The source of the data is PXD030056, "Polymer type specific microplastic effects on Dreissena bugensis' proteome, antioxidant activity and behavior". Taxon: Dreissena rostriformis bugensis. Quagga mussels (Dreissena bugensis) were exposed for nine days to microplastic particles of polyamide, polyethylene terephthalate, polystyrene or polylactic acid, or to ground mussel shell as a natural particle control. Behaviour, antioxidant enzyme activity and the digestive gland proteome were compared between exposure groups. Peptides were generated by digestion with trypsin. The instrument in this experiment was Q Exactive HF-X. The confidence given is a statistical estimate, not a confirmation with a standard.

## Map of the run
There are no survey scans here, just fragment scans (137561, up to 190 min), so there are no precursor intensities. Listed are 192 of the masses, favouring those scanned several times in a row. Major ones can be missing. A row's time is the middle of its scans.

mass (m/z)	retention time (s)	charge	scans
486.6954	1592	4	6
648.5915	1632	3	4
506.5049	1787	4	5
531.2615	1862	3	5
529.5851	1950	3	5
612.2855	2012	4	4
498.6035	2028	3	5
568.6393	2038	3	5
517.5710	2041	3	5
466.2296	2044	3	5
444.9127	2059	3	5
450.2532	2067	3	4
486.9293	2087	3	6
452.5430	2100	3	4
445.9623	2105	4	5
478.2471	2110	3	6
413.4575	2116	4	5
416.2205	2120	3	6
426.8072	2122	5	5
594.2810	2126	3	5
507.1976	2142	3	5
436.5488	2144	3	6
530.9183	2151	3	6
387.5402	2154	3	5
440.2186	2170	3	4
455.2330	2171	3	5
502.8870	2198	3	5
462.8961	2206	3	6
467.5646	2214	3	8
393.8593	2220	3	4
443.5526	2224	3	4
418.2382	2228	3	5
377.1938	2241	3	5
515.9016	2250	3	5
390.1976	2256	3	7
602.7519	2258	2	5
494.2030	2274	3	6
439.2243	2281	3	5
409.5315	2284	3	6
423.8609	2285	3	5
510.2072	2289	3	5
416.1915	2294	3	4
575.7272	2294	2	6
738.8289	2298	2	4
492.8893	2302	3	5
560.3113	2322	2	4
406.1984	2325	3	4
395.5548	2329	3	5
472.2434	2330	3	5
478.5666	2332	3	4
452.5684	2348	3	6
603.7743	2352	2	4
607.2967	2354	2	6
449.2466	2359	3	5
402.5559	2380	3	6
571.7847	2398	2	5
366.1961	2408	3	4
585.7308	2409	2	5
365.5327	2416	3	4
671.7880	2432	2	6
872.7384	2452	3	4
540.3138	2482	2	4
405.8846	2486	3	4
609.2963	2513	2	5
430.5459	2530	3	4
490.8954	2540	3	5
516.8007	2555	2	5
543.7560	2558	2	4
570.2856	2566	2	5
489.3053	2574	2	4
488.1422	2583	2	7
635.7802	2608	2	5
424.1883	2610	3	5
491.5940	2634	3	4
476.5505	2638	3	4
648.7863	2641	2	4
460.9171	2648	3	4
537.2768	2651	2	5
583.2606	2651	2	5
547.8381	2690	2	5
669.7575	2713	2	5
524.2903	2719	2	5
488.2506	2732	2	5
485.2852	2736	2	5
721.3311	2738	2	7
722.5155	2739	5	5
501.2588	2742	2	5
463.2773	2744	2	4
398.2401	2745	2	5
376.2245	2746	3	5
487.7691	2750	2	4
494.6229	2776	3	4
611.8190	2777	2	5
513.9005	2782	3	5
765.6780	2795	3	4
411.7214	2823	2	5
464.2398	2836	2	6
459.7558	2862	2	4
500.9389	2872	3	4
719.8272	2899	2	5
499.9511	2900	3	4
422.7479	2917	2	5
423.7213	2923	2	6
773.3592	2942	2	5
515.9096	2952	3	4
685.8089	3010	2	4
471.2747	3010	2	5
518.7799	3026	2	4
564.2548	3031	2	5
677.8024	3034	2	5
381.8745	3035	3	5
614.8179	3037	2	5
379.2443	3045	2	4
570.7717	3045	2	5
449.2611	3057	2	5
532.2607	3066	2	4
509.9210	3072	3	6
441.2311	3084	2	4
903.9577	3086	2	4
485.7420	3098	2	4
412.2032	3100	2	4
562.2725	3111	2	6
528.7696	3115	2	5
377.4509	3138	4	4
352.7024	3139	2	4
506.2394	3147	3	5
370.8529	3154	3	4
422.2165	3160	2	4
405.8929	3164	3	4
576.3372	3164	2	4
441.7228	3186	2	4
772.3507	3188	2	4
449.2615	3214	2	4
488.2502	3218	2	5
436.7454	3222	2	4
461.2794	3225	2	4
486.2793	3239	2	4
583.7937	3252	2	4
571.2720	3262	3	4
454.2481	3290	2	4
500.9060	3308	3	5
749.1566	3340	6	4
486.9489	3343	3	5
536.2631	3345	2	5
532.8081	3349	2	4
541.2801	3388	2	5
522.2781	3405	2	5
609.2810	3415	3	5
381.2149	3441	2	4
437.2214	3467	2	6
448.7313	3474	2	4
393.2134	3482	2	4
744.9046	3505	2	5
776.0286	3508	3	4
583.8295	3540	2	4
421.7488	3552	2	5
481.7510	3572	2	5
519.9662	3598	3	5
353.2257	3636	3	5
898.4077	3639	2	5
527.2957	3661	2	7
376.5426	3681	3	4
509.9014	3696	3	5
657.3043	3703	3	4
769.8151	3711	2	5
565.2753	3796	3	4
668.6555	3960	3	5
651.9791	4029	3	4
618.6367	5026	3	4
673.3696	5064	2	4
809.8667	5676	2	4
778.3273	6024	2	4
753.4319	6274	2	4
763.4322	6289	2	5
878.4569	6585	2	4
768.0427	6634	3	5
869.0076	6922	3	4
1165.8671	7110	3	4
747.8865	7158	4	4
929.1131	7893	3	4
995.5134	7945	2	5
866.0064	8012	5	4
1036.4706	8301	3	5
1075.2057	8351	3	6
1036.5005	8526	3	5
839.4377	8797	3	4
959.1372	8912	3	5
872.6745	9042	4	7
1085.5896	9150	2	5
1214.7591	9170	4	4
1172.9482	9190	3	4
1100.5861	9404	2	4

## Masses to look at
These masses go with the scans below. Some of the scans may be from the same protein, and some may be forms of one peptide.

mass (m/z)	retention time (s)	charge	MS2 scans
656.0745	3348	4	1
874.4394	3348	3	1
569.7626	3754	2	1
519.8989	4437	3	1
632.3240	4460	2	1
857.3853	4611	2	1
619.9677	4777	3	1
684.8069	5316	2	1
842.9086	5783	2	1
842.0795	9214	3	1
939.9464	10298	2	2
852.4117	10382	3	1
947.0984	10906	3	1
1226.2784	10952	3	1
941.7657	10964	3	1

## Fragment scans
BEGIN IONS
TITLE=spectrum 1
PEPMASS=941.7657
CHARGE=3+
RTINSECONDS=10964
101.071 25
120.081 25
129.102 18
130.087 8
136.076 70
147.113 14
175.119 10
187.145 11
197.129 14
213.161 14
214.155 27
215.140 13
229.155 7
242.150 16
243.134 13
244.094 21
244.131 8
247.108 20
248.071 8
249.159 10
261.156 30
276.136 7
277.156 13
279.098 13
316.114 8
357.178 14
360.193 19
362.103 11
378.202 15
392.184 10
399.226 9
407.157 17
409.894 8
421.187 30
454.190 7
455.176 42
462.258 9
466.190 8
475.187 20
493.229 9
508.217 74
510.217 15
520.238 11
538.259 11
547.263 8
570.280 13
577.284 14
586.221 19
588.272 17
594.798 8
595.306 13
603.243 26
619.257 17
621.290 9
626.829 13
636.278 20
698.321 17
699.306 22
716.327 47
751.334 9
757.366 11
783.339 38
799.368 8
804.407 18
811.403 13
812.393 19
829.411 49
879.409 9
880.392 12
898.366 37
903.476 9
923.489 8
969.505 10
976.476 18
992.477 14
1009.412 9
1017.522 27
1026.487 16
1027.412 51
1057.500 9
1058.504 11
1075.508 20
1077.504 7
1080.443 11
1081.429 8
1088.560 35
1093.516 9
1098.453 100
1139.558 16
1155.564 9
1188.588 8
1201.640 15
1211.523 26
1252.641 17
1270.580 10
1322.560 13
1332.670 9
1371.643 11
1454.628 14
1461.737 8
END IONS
Identified fragments:
147.113 y1+
261.156 y2+
1098.453 y9+
1211.523 y10+
1454.628 y12+
242.150 b2+
357.178 b3+
603.243 b5+
716.327 b6+
829.411 b7+
992.477 b8+
1093.516 b9+
129.102 y1-H2O+
130.087 y1-NH3+
244.131 y2-NH3+
1080.443 y9-H2O+
1081.429 y9-NH3+
1322.560 y11-NH3+
454.190 b4-H2O+
455.176 b4-NH3+
586.221 b5-NH3+
698.321 b6-H2O+
699.306 b6-NH3+
811.403 b7-H2O+
812.393 b7-NH3+
1075.508 b9-H2O+
1188.588 b10-H2O+
101.071 a1+
214.155 a2+
187.145 int(TL-CO)
197.129 int(TL-H2O)
215.140 int(TL)
244.094 int(DQ)
249.159 int(LY-CO)
276.136 int(FQ)
277.156 int(LY)
279.098 int(YD)
360.193 int(LYT-H2O)
362.103 int(DDM)
378.202 int(LYT)
392.184 int(LYD)
407.157 int(YDQ)
475.187 int(IDDM)
493.229 int(TLYD)
520.238 int(LYDQ)
120.081 imm(F)
136.076 imm(Y)
Ranked matches:
1) QIDDMILYTLYDQLQEDFQSCNK (0.99)
Protein: Thymus-specific serine protease (DPMN_171777, A0A9D4E1T4, Dreissena polymorpha)

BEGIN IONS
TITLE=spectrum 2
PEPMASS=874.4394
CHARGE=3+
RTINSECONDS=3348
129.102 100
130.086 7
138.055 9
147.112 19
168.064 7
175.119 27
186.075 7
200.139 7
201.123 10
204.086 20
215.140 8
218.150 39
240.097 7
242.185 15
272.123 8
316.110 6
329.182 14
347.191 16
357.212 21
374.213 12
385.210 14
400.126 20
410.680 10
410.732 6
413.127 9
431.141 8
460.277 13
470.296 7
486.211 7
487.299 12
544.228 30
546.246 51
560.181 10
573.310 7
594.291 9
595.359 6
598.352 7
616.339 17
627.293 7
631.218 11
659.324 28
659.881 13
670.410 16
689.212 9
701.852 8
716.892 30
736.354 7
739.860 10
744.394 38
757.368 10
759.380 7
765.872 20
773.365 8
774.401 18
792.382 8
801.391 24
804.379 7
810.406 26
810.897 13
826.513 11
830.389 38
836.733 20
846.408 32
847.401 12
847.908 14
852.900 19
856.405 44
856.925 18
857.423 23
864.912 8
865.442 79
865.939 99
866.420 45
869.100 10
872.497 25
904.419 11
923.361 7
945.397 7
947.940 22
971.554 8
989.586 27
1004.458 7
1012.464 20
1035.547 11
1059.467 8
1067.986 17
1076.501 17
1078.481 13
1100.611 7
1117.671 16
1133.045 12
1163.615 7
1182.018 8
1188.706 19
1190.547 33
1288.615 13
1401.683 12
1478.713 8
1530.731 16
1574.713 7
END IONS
Identified fragments:
175.119 y1+
374.213 y3+
487.299 y4+
616.339 y5+
744.394 y6+
872.497 y7+
1035.547 y8+
1163.615 y9+
1478.713 y12+
739.860 y12++
847.401 y14++
904.419 y15++
947.940 y16++
1012.464 y17++
1076.501 y18++
1133.045 y19++
1190.547 y20++
836.733 y21+++
242.185 b2+
357.212 b3+
470.296 b4+
598.352 b5+
1067.986 b18++
573.310 y9-H2O++
1182.018 y20-NH3++
1059.467 b18-NH3++
316.110 int(GEE)
847.908 y14++ 13C
Ranked matches:
1) IKDIQESNSQGEEQYKQEIQAR (0.90)
Protein: Uncharacterized protein (DPMN_082896, A0A9D4BHR0, Dreissena polymorpha)

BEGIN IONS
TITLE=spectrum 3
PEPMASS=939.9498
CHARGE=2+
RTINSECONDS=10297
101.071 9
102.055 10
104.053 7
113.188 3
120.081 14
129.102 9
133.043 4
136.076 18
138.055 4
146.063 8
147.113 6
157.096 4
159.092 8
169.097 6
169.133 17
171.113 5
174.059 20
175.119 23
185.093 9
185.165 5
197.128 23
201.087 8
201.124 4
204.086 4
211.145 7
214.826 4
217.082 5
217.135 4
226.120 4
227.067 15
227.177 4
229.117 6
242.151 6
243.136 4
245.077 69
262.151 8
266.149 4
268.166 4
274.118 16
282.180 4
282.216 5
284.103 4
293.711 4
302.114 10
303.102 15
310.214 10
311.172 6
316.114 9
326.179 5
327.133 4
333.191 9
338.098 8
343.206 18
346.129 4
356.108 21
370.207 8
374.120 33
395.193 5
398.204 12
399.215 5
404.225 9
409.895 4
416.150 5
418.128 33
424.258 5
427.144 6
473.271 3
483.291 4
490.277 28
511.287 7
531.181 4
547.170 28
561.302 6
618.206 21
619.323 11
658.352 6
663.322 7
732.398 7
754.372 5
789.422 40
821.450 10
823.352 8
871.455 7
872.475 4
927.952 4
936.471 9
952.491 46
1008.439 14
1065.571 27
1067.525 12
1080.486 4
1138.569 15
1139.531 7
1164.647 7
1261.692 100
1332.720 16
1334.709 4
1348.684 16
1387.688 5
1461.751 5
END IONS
Identified fragments:
175.119 y1+
343.206 y3+
490.277 y4+
619.323 y5+
732.398 y6+
789.422 y7+
952.491 y8+
1065.571 y9+
1164.647 y10+
1261.692 y11+
1332.720 y12+
1461.751 y13+
174.059 b1+
303.102 b2+
418.128 b3+
547.170 b4+
618.206 b5+
326.179 y3-NH3+
658.352 y12-NH3++
146.063 a1+
169.097 int(AP)
169.133 int(PV-CO)
171.113 int(GL)
197.128 int(PV)
201.087 int(EA)
217.082 int(ED-CO)
227.067 int(ED-H2O)
243.136 int(LE)
245.077 int(ED)
268.166 int(APV)
310.214 int(PVI)
316.114 int(DEA)
356.108 int(EDE-H2O)
374.120 int(EDE)
102.055 imm(E)
104.053 imm(M)
120.081 imm(F)
136.076 imm(Y)
Ranked matches:
1) (+42.01)-MEDEAPVIYGLEFPAR (0.99)
Protein: EIPR1-like beta-propeller domain-containing protein (DPMN_177143, A0A9D4EAI3, Dreissena polymorpha)

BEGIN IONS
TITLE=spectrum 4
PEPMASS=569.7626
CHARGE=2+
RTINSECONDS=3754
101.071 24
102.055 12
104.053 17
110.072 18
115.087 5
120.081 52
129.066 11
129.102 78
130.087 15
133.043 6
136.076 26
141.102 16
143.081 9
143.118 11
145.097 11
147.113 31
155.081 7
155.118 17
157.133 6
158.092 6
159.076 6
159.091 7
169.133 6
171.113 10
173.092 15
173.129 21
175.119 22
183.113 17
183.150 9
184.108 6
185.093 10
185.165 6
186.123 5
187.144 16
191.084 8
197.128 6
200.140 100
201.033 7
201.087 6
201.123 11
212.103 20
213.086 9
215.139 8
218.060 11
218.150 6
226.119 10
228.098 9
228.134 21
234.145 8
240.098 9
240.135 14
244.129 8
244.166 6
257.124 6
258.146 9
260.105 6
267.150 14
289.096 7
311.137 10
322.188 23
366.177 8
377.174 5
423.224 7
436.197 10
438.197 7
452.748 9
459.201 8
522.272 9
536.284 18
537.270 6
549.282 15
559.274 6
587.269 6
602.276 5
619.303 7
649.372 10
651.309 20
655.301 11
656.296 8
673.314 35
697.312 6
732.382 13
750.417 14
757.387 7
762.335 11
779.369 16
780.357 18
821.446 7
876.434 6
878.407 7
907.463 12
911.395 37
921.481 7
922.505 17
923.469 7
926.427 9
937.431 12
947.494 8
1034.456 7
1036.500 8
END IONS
Identified fragments:
147.113 y1+
423.224 y3+
537.270 y4+
651.309 y5+
780.357 y6+
911.395 y7+
228.134 b2+
129.102 y1-H2O+
130.087 y1-NH3+
258.146 y2-H2O+
762.335 y6-H2O+
200.140 a2+
102.055 imm(E)
104.053 imm(M)
120.081 imm(F)
Ranked matches:
1) NIMENNFEK (0.95)
Protein: GOLD domain-containing protein (DPMN_006181, A0A9D4MR02, Dreissena polymorpha)

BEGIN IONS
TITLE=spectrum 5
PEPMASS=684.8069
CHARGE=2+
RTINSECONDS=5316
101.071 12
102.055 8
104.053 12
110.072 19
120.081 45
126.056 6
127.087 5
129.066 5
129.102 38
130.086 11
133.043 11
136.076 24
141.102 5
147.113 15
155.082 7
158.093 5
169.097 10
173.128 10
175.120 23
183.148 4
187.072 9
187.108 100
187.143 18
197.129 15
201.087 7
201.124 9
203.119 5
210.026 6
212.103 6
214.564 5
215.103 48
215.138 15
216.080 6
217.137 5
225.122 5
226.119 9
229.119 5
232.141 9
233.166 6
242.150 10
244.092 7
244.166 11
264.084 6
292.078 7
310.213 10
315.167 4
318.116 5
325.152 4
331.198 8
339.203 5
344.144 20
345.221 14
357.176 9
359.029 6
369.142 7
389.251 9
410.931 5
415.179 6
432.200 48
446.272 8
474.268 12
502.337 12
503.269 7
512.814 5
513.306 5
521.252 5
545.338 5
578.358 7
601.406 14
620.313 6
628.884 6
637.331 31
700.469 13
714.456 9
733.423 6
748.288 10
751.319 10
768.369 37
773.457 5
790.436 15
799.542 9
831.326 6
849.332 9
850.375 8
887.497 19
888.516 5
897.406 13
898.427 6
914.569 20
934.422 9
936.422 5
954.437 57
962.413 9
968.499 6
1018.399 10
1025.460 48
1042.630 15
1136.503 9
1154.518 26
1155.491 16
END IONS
Identified fragments:
175.120 y1+
232.141 y2+
345.221 y3+
474.268 y4+
637.331 y5+
768.369 y6+
897.406 y7+
954.437 y8+
1025.460 y9+
1154.518 y10+
215.103 b2+
344.144 b3+
415.179 b4+
158.093 y1-NH3+
620.313 y5-NH3+
936.422 y8-H2O+
1136.503 y10-H2O+
187.108 a2+
357.176 int(VEAG)
102.055 imm(E)
104.053 imm(M)
136.076 imm(Y)
Ranked matches:
1) DVEAGEMYELGR (0.99)
Protein: Thymus-specific serine protease (DPMN_171777, A0A9D4E1T4, Dreissena polymorpha)

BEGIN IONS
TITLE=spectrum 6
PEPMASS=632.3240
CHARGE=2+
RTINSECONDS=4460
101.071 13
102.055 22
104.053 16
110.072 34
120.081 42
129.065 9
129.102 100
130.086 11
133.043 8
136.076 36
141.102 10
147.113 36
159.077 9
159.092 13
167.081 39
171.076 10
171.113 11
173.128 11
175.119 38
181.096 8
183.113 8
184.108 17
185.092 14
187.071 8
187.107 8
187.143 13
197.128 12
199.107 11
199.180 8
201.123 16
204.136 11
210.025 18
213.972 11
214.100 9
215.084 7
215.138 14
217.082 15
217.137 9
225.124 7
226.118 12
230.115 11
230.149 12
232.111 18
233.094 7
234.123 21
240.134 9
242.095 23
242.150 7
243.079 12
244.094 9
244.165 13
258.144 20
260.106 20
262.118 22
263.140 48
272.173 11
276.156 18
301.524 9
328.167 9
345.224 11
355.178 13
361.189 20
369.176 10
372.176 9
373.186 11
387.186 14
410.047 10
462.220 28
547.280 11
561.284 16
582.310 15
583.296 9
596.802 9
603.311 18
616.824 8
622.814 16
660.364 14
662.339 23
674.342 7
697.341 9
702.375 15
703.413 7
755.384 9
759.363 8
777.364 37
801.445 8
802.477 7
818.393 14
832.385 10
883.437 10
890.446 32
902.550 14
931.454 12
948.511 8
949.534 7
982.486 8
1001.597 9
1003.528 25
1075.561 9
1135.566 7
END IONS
Identified fragments:
147.113 y1+
276.156 y2+
462.220 y4+
561.284 y5+
662.339 y6+
777.364 y7+
890.446 y8+
1003.528 y9+
260.106 b2+
373.186 b3+
129.102 y1-H2O+
130.086 y1-NH3+
258.144 y2-H2O+
387.186 y3-H2O+
759.363 y7-H2O+
242.095 b2-H2O+
243.079 b2-NH3+
355.178 b3-H2O+
583.296 b5-H2O+
101.071 a1+
232.111 a2+
622.814 parent-H2O++
102.055 imm(E)
104.053 imm(M)
Ranked matches:
1) QMIIDTVGEEK at M+1 (0.90)
Protein: Exocyst complex component Sec6 (DPMN_183114, A0A9D4DH04, Dreissena polymorpha)

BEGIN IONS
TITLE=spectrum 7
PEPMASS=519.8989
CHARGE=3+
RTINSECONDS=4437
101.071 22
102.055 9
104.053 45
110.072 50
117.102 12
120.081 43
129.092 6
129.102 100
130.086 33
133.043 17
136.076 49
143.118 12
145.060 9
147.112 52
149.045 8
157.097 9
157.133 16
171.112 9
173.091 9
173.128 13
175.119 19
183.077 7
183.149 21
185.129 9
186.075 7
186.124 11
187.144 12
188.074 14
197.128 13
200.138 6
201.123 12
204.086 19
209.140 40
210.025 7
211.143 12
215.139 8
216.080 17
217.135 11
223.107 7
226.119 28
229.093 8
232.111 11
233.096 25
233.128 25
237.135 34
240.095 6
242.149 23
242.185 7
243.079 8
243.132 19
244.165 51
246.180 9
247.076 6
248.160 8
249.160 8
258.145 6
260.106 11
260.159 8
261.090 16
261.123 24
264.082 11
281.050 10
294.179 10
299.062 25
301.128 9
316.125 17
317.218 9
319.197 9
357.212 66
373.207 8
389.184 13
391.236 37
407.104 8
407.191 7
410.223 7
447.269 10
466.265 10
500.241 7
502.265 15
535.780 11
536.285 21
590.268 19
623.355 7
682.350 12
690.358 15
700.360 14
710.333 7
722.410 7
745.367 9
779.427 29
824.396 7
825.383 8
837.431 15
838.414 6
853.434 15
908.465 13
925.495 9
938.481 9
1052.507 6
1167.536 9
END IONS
Identified fragments:
147.112 y1+
248.160 y2+
319.197 y3+
466.265 y4+
690.358 y6+
837.431 y7+
938.481 y8+
1052.507 y9+
1167.536 y10+
260.106 b2+
129.102 y1-H2O+
130.086 y1-NH3+
232.111 a2+
104.053 imm(M)
110.072 imm(H)
120.081 imm(F)
133.043 imm(C(cam))
Ranked matches:
1) VC(+57.02)MDNTFSHFATK (0.99)
Protein: GOLD domain-containing protein (DPMN_006181, A0A9D4MR02, Dreissena polymorpha)

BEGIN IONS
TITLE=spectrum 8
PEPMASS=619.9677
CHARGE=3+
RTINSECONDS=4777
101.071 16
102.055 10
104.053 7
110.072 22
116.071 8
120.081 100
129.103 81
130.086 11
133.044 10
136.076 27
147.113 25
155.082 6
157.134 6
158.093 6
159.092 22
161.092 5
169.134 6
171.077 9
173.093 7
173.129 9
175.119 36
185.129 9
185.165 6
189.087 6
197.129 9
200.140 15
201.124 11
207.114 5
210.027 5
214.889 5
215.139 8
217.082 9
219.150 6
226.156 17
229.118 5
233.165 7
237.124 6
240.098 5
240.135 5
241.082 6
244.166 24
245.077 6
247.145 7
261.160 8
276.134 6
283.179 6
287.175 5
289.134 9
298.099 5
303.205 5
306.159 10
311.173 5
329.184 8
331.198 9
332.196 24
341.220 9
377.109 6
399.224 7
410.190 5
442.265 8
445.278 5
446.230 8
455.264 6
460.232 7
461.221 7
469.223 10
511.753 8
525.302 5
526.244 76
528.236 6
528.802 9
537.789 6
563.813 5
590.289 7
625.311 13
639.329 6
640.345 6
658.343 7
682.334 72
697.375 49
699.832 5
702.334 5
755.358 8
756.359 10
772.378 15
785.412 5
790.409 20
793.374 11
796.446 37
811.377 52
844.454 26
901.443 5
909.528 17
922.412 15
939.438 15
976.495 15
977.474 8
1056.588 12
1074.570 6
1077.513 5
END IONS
Identified fragments:
175.119 y1+
306.159 y2+
469.223 y3+
526.244 y4+
625.311 y5+
682.334 y6+
811.377 y7+
939.438 y8+
200.140 b2+
329.184 b3+
442.265 b4+
658.343 b6+
772.378 b7+
460.232 b8++
158.093 y1-NH3+
289.134 y2-NH3+
793.374 y7-H2O+
922.412 y8-NH3+
461.221 y8-H2O++
756.359 y13-H2O++
311.173 b3-H2O+
525.302 b5-H2O+
755.358 b7-NH3+
901.443 b8-H2O+
189.087 int(TD-CO)
197.129 int(LT-H2O)
215.139 int(LT)
217.082 int(TD)
276.134 int(FQ)
101.071 imm(Q)
102.055 imm(E)
104.053 imm(M)
120.081 imm(F)
136.076 imm(Y)
Ranked matches:
1) AKELTDNFQEGVGYMR (0.99)
Protein: Uncharacterized protein (DPMN_024902, A0A9D4LQM6, Dreissena polymorpha)

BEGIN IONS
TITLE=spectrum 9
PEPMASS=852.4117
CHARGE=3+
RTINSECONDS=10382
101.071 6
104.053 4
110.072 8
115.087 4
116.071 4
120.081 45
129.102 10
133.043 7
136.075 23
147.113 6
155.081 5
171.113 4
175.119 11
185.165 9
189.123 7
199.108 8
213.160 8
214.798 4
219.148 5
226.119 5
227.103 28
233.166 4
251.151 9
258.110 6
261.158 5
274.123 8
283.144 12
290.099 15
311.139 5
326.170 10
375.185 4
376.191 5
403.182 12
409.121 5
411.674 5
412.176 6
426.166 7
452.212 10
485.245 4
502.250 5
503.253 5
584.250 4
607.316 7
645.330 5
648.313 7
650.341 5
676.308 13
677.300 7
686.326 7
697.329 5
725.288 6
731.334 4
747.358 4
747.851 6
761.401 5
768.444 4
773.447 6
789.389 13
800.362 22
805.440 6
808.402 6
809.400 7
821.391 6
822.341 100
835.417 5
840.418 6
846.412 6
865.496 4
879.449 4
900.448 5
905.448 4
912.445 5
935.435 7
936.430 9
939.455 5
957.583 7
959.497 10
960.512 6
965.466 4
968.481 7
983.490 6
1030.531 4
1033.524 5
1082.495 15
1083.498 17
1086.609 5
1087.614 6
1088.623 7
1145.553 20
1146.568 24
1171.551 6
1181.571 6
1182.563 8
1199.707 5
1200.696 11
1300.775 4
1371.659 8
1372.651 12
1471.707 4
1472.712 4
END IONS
Identified fragments: no assignments
Ranked matches: not identified

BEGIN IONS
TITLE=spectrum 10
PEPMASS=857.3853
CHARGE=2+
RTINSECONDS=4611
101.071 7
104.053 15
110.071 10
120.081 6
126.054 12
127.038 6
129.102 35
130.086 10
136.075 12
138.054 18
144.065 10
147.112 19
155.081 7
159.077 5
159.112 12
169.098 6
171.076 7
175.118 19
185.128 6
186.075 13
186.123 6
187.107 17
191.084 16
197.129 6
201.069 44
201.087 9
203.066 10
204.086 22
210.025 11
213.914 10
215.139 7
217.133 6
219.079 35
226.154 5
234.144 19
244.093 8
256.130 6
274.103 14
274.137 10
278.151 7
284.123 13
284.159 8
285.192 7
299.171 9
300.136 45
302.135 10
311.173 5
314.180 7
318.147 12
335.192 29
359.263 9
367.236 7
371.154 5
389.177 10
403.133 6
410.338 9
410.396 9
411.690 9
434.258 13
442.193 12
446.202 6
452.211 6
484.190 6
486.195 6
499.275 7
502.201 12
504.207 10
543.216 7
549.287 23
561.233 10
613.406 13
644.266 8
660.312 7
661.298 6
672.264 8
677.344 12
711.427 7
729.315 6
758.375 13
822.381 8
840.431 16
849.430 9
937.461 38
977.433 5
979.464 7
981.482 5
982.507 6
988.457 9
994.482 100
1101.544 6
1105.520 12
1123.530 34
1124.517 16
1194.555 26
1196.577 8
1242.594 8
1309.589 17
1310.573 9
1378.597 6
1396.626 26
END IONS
Identified fragments: no assignments
Ranked matches: unassigned

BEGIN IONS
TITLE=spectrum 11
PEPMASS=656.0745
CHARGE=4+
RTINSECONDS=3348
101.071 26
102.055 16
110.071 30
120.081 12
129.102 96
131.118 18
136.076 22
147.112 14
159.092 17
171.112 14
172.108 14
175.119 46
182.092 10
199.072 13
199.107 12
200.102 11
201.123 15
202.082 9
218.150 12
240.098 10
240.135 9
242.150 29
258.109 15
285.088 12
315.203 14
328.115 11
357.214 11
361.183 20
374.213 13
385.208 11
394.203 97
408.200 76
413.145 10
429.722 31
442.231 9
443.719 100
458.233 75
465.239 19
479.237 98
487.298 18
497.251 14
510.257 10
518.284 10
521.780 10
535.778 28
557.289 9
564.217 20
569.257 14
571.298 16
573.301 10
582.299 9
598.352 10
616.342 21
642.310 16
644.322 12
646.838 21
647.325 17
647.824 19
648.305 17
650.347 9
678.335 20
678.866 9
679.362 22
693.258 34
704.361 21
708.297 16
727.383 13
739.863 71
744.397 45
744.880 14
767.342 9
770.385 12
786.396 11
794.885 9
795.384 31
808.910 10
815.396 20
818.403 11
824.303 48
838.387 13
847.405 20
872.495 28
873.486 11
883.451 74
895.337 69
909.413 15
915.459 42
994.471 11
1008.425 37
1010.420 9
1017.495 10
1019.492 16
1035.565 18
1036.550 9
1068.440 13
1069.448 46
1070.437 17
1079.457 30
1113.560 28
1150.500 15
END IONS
Same neutral mass as scan 2, at another charge and at about the same time. Shared peaks include scan 2's y3+, y4+, y5+, y6+, y7+, y8+, y12++ and y14++.
Identified fragments:
175.119 y1+
374.213 y3+
487.298 y4+
616.342 y5+
744.397 y6+
872.495 y7+
1035.565 y8+
518.284 y8++
646.838 y10++
739.863 y12++
847.405 y14++
357.214 b3+
598.352 b5+
727.383 y6-NH3+
573.301 y9-H2O++
794.885 y13-H2O++
795.384 y13-NH3++
994.471 b17-H2O++
101.071 imm(Q)
102.055 imm(E)
136.076 imm(Y)
Ranked matches:
1) IKDIQESNSQGEEQYKQEIQAR (0.99)
Protein: Uncharacterized protein (DPMN_082896, A0A9D4BHR0, Dreissena polymorpha)

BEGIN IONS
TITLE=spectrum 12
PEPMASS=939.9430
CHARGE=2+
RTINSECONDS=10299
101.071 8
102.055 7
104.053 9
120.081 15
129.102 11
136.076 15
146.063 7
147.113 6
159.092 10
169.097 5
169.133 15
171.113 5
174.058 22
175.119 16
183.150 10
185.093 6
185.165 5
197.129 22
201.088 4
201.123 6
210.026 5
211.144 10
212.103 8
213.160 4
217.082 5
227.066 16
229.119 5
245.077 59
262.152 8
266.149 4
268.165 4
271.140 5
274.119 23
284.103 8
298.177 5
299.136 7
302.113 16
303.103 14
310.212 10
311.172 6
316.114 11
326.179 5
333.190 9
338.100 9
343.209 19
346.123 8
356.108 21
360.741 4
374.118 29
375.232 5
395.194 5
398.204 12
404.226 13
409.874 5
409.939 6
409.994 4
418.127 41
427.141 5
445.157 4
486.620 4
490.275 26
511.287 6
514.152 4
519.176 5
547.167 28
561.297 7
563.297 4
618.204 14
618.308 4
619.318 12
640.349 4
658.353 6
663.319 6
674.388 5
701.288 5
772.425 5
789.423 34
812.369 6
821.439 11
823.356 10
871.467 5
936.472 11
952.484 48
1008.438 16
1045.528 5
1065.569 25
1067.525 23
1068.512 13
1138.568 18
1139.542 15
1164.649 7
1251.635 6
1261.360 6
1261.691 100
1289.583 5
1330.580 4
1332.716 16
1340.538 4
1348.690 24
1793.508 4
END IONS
Same precursor as scan 3 and at about the same time. The peaks in common include that scan's y4+, y5+, y7+, y8+, y9+, y10+, y11+ and y12+.
Identified fragments:
175.119 y1+
343.209 y3+
490.275 y4+
619.318 y5+
789.423 y7+
952.484 y8+
1065.569 y9+
1164.649 y10+
1261.691 y11+
1332.716 y12+
174.058 b1+
303.103 b2+
418.127 b3+
547.167 b4+
618.204 b5+
326.179 y3-NH3+
658.353 y12-NH3++
146.063 a1+
519.176 a4+
268.165 int(APV)
310.212 int(PVI)
316.114 int(DEA)
356.108 int(EDE-H2O)
374.118 int(EDE)
445.157 int(EDEA)
102.055 imm(E)
104.053 imm(M)
120.081 imm(F)
136.076 imm(Y)
Ranked matches:
1) (+42.01)-MEDEAPVIYGLEFPAR (0.90)
Protein: EIPR1-like beta-propeller domain-containing protein (DPMN_177143, A0A9D4EAI3, Dreissena polymorpha)

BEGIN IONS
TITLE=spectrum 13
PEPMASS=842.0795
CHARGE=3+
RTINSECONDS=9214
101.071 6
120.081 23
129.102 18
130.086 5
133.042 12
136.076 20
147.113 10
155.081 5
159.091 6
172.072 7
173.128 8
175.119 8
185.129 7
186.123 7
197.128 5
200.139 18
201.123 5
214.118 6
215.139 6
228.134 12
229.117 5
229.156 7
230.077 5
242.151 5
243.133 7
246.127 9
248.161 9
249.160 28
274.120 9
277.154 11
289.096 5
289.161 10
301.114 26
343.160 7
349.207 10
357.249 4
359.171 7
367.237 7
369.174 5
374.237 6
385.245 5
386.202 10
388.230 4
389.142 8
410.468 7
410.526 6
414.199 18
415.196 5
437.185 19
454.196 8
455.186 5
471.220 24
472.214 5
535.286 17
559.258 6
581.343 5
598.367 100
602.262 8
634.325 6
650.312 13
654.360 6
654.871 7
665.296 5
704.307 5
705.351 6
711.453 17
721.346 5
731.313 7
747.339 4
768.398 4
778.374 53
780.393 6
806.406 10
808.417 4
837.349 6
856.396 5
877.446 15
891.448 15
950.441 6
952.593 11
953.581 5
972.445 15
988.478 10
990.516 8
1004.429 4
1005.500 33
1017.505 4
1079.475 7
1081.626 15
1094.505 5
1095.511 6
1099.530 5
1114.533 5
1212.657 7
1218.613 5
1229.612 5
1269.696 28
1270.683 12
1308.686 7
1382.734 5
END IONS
Identified fragments:
147.113 y1+
374.237 y3+
634.325 y5+
705.351 y6+
806.406 y7+
877.446 y8+
990.516 y9+
185.129 b2+
385.245 b4+
129.102 y1-H2O+
130.086 y1-NH3+
1004.429 y17-H2O++
367.237 b4-H2O+
357.249 a4+
101.071 imm(Q)
120.081 imm(F)
133.042 imm(C(cam))
Ranked matches:
1) IATVLEENNNFC(+57.02)QLATAMENLK at M+1 (0.70)
2) IATVLEENNN(+0.98)FC(+57.02)QLATAMENLK (0.10)
3) IATVLEEN(+0.98)NNFC(+57.02)QLATAMENLK (0.05)
4) IATVLEENN(+0.98)NFC(+57.02)QLATAMENLK (0.05)
Either deamidation, or the instrument picked a heavier isotope.
Protein: Exocyst complex component Sec6 (DPMN_183114, A0A9D4DH04, Dreissena polymorpha)

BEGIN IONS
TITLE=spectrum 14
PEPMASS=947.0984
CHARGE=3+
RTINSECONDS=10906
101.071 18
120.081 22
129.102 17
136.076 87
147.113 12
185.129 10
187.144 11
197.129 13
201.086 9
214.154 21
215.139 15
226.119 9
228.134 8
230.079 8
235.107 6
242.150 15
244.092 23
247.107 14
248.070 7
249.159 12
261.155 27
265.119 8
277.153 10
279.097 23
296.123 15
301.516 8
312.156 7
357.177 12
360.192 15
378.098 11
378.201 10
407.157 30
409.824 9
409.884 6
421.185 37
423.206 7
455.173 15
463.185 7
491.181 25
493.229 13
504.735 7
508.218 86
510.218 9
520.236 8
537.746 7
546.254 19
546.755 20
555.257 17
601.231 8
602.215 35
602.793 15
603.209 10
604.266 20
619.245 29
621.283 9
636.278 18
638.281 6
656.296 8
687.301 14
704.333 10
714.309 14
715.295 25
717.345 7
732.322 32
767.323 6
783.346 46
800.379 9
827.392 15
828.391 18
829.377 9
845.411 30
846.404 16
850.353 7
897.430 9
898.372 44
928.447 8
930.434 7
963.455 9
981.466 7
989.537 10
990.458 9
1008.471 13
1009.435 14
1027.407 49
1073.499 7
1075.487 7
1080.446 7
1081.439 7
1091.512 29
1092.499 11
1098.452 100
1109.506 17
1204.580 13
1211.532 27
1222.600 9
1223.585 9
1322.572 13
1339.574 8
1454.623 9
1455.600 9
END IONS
Against scan 1, the neutral mass is about 16.00 Da heavier. Recurring here: scan 1's b2+, b3+, y1+, y2+, y9+, y10+ and y12+. Moved by the same mass: scan 1's b5+ to 619.245, b6+ to 732.322, b7+ to 845.411, b8+ to 1008.471, b9+ to 1109.506.
Identified fragments:
147.113 y1+
261.155 y2+
421.185 y7++
1098.452 y9+
1211.532 y10+
1454.623 y12+
242.150 b2+
357.177 b3+
619.245 b5+
732.322 b6+
845.411 b7+
1008.471 b8+
1109.506 b9+
1222.600 b10+
129.102 y1-H2O+
1080.446 y9-H2O+
1081.439 y9-NH3+
1322.572 y11-NH3+
455.173 b4-NH3+
601.231 b5-H2O+
602.215 b5-NH3+
714.309 b6-H2O+
715.295 b6-NH3+
827.392 b7-H2O+
828.391 b7-NH3+
990.458 b8-H2O+
1091.512 b9-H2O+
1092.499 b9-NH3+
1204.580 b10-H2O+
101.071 a1+
214.154 a2+
704.333 a6+
187.144 int(TL-CO)
197.129 int(TL-H2O)
215.139 int(TL)
244.092 int(DQ)
247.107 int(YT-H2O)
249.159 int(LY-CO)
265.119 int(YT)
277.153 int(LY)
279.097 int(YD)
360.192 int(LYT-H2O)
378.098 int(DDM(+15.99))
378.201 int(LYT)
407.157 int(YDQ)
491.181 int(IDDM(+15.99))
493.229 int(TLYD)
520.236 int(LYDQ)
120.081 imm(F)
136.076 imm(Y)
Ranked matches:
1) QIDDM(+15.99)ILYTLYDQLQEDFQSCNK (0.99)
Protein: Thymus-specific serine protease (DPMN_171777, A0A9D4E1T4, Dreissena polymorpha)

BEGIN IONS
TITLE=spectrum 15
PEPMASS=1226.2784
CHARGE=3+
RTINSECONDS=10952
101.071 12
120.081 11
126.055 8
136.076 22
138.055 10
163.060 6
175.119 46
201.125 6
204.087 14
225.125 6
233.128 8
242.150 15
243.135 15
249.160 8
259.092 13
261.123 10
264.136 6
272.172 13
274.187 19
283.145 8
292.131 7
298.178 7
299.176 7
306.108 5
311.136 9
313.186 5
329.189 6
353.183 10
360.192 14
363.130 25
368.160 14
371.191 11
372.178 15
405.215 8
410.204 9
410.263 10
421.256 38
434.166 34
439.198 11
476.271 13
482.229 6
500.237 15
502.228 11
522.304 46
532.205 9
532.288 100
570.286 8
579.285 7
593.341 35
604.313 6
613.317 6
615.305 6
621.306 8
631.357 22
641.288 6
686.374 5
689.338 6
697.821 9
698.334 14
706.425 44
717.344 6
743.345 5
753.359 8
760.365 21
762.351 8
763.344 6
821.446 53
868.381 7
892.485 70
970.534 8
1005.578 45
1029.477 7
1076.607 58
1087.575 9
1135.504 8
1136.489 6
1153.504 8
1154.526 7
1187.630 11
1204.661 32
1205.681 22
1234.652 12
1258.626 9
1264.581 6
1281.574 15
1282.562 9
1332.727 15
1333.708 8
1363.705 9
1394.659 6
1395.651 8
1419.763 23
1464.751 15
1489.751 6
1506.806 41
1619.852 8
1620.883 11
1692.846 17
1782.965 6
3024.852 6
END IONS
Identified fragments:
175.119 y1+
274.187 y2+
421.256 y3+
522.304 y4+
593.341 y5+
706.425 y6+
821.446 y7+
892.485 y8+
1005.578 y9+
1076.607 y10+
1204.661 y11+
1332.727 y12+
1419.763 y13+
1506.806 y14+
1619.852 y15+
311.136 b2+
368.160 b3+
439.198 b4+
753.359 b7+
868.381 b8+
1153.504 b11+
1281.574 b12+
1394.659 b13+
1187.630 y11-NH3+
1489.751 y14-NH3+
621.306 b6-H2O+
1135.504 b11-H2O+
1136.489 b11-NH3+
283.145 a2+
201.125 int(SL)
225.125 int(LE-H2O)
242.150 int(LQ)
243.135 int(LE)
259.092 int(EE)
292.131 int(YGA)
313.186 int(QAL)
353.183 int(QLE-H2O)
371.191 int(QLE)
372.178 int(LEE)
500.237 int(QLEE)
101.071 imm(Q)
120.081 imm(F)
136.076 imm(Y)
1395.651 b13+ 13C
Ranked matches:
1) FYGASLNDDGLQLEELEYLSSQQALADLATFVR (0.90)
Protein: Thymus-specific serine protease (DPMN_171777, A0A9D4E1T4, Dreissena polymorpha)

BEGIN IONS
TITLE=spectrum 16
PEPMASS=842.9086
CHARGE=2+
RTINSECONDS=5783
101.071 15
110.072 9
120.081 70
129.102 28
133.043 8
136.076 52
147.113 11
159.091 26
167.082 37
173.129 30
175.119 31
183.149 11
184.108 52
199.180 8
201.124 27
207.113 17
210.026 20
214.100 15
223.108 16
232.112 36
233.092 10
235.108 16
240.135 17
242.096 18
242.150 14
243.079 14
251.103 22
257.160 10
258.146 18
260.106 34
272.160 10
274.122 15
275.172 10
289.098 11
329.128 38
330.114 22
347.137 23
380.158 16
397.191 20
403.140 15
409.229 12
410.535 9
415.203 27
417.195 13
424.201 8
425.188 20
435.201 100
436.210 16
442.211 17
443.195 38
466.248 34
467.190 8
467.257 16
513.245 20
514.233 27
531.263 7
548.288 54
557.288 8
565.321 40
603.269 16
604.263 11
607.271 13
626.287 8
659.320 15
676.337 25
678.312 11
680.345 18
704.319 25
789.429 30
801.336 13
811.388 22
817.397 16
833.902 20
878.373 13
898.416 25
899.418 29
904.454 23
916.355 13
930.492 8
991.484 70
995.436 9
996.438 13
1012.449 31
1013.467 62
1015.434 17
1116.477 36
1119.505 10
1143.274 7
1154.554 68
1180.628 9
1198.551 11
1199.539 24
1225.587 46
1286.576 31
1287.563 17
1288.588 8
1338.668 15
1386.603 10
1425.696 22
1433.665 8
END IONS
Identified fragments:
147.113 y1+
275.172 y2+
435.201 y3+
548.288 y4+
676.337 y5+
789.429 y6+
904.454 y7+
991.484 y8+
1154.554 y9+
1225.587 y10+
1338.668 y11+
1425.696 y12+
260.106 b2+
347.137 b3+
531.263 b5+
129.102 y1-H2O+
257.160 y2-H2O+
258.146 y2-NH3+
659.320 y5-NH3+
242.096 b2-H2O+
243.079 b2-NH3+
329.128 b3-H2O+
330.114 b3-NH3+
442.211 b4-H2O+
443.195 b4-NH3+
513.245 b5-H2O+
514.233 b5-NH3+
878.373 b8-H2O+
1119.505 b10-H2O+
101.071 a1+
232.112 a2+
833.902 parent-H2O++
173.129 int(SL-CO)
201.124 int(SL)
207.113 int(AY-CO)
235.108 int(AY)
242.150 int(LQ)
272.160 int(SLA)
274.122 int(IC(+57.02))
289.098 int(C(+57.02)Q)
133.043 imm(C(cam))
136.076 imm(Y)
Ranked matches:
1) QMSLAYSDLQIC(+57.02)QK (0.99)
Protein: Thymus-specific serine protease (DPMN_171777, A0A9D4E1T4, Dreissena polymorpha)
Looks chimeric with: YSFSWNSMDVGPHR/2 at m/z 841.87, with y1+ 175.119, b2+ 251.103, y3+ 409.229, y4+ 466.248, y5+ 565.321, y6+ 680.345, y7+ 811.388, y8+ 898.416

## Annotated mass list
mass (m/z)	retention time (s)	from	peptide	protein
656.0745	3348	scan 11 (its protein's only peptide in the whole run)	IKDIQESNSQGEEQYKQEIQAR	Uncharacterized protein (A0A9D4BHR0) (rests on one peptide)
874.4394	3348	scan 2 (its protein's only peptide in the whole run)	IKDIQESNSQGEEQYKQEIQAR	Uncharacterized protein (A0A9D4BHR0) (rests on one peptide)
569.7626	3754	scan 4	NIMENNFEK	GOLD domain-containing protein (A0A9D4MR02)
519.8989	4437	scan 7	VC(+57.02)MDNTFSHFATK	GOLD domain-containing protein (A0A9D4MR02)
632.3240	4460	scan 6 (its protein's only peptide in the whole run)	QMIIDTVGEEK at M+1	Exocyst complex component Sec6 (A0A9D4DH04) (rests on one peptide)
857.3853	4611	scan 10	no label	-
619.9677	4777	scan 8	AKELTDNFQEGVGYMR	Uncharacterized protein (A0A9D4LQM6)
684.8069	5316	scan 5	DVEAGEMYELGR	Thymus-specific serine protease (A0A9D4E1T4)
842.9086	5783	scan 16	QMSLAYSDLQIC(+57.02)QK	Thymus-specific serine protease (A0A9D4E1T4)
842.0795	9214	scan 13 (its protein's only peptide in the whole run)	IATVLEENNNFC(+57.02)QLATAMENLK at M+1 (uncertain)	Exocyst complex component Sec6 (A0A9D4DH04) (rests on one peptide)
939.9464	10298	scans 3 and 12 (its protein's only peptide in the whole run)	(+42.01)-MEDEAPVIYGLEFPAR	EIPR1-like beta-propeller domain-containing protein (A0A9D4EAI3) (rests on one peptide)
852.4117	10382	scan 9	no label	-
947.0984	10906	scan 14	QIDDM(+15.99)ILYTLYDQLQEDFQSCNK	Thymus-specific serine protease (A0A9D4E1T4)
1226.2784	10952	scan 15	FYGASLNDDGLQLEELEYLSSQQALADLATFVR	Thymus-specific serine protease (A0A9D4E1T4)
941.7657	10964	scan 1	QIDDMILYTLYDQLQEDFQSCNK	Thymus-specific serine protease (A0A9D4E1T4)

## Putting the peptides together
- Scans 1, 5, 14, 15 and 16: 4 peptides of Thymus-specific serine protease (DPMN_171777, A0A9D4E1T4, Dreissena polymorpha). These scans cover residues 91-102, 115-147, 232-254 and 373-386 of its 488 residues.
- Scans 4 and 7: 2 peptides of GOLD domain-containing protein (DPMN_006181, A0A9D4MR02, Dreissena polymorpha). These scans cover residues 94-106 and 174-182 of its 223 residues.
- Scans 6 and 13: 2 peptides of Exocyst complex component Sec6 (DPMN_183114, A0A9D4DH04, Dreissena polymorpha). These scans cover residues 109-130 and 726-736 of its 754 residues.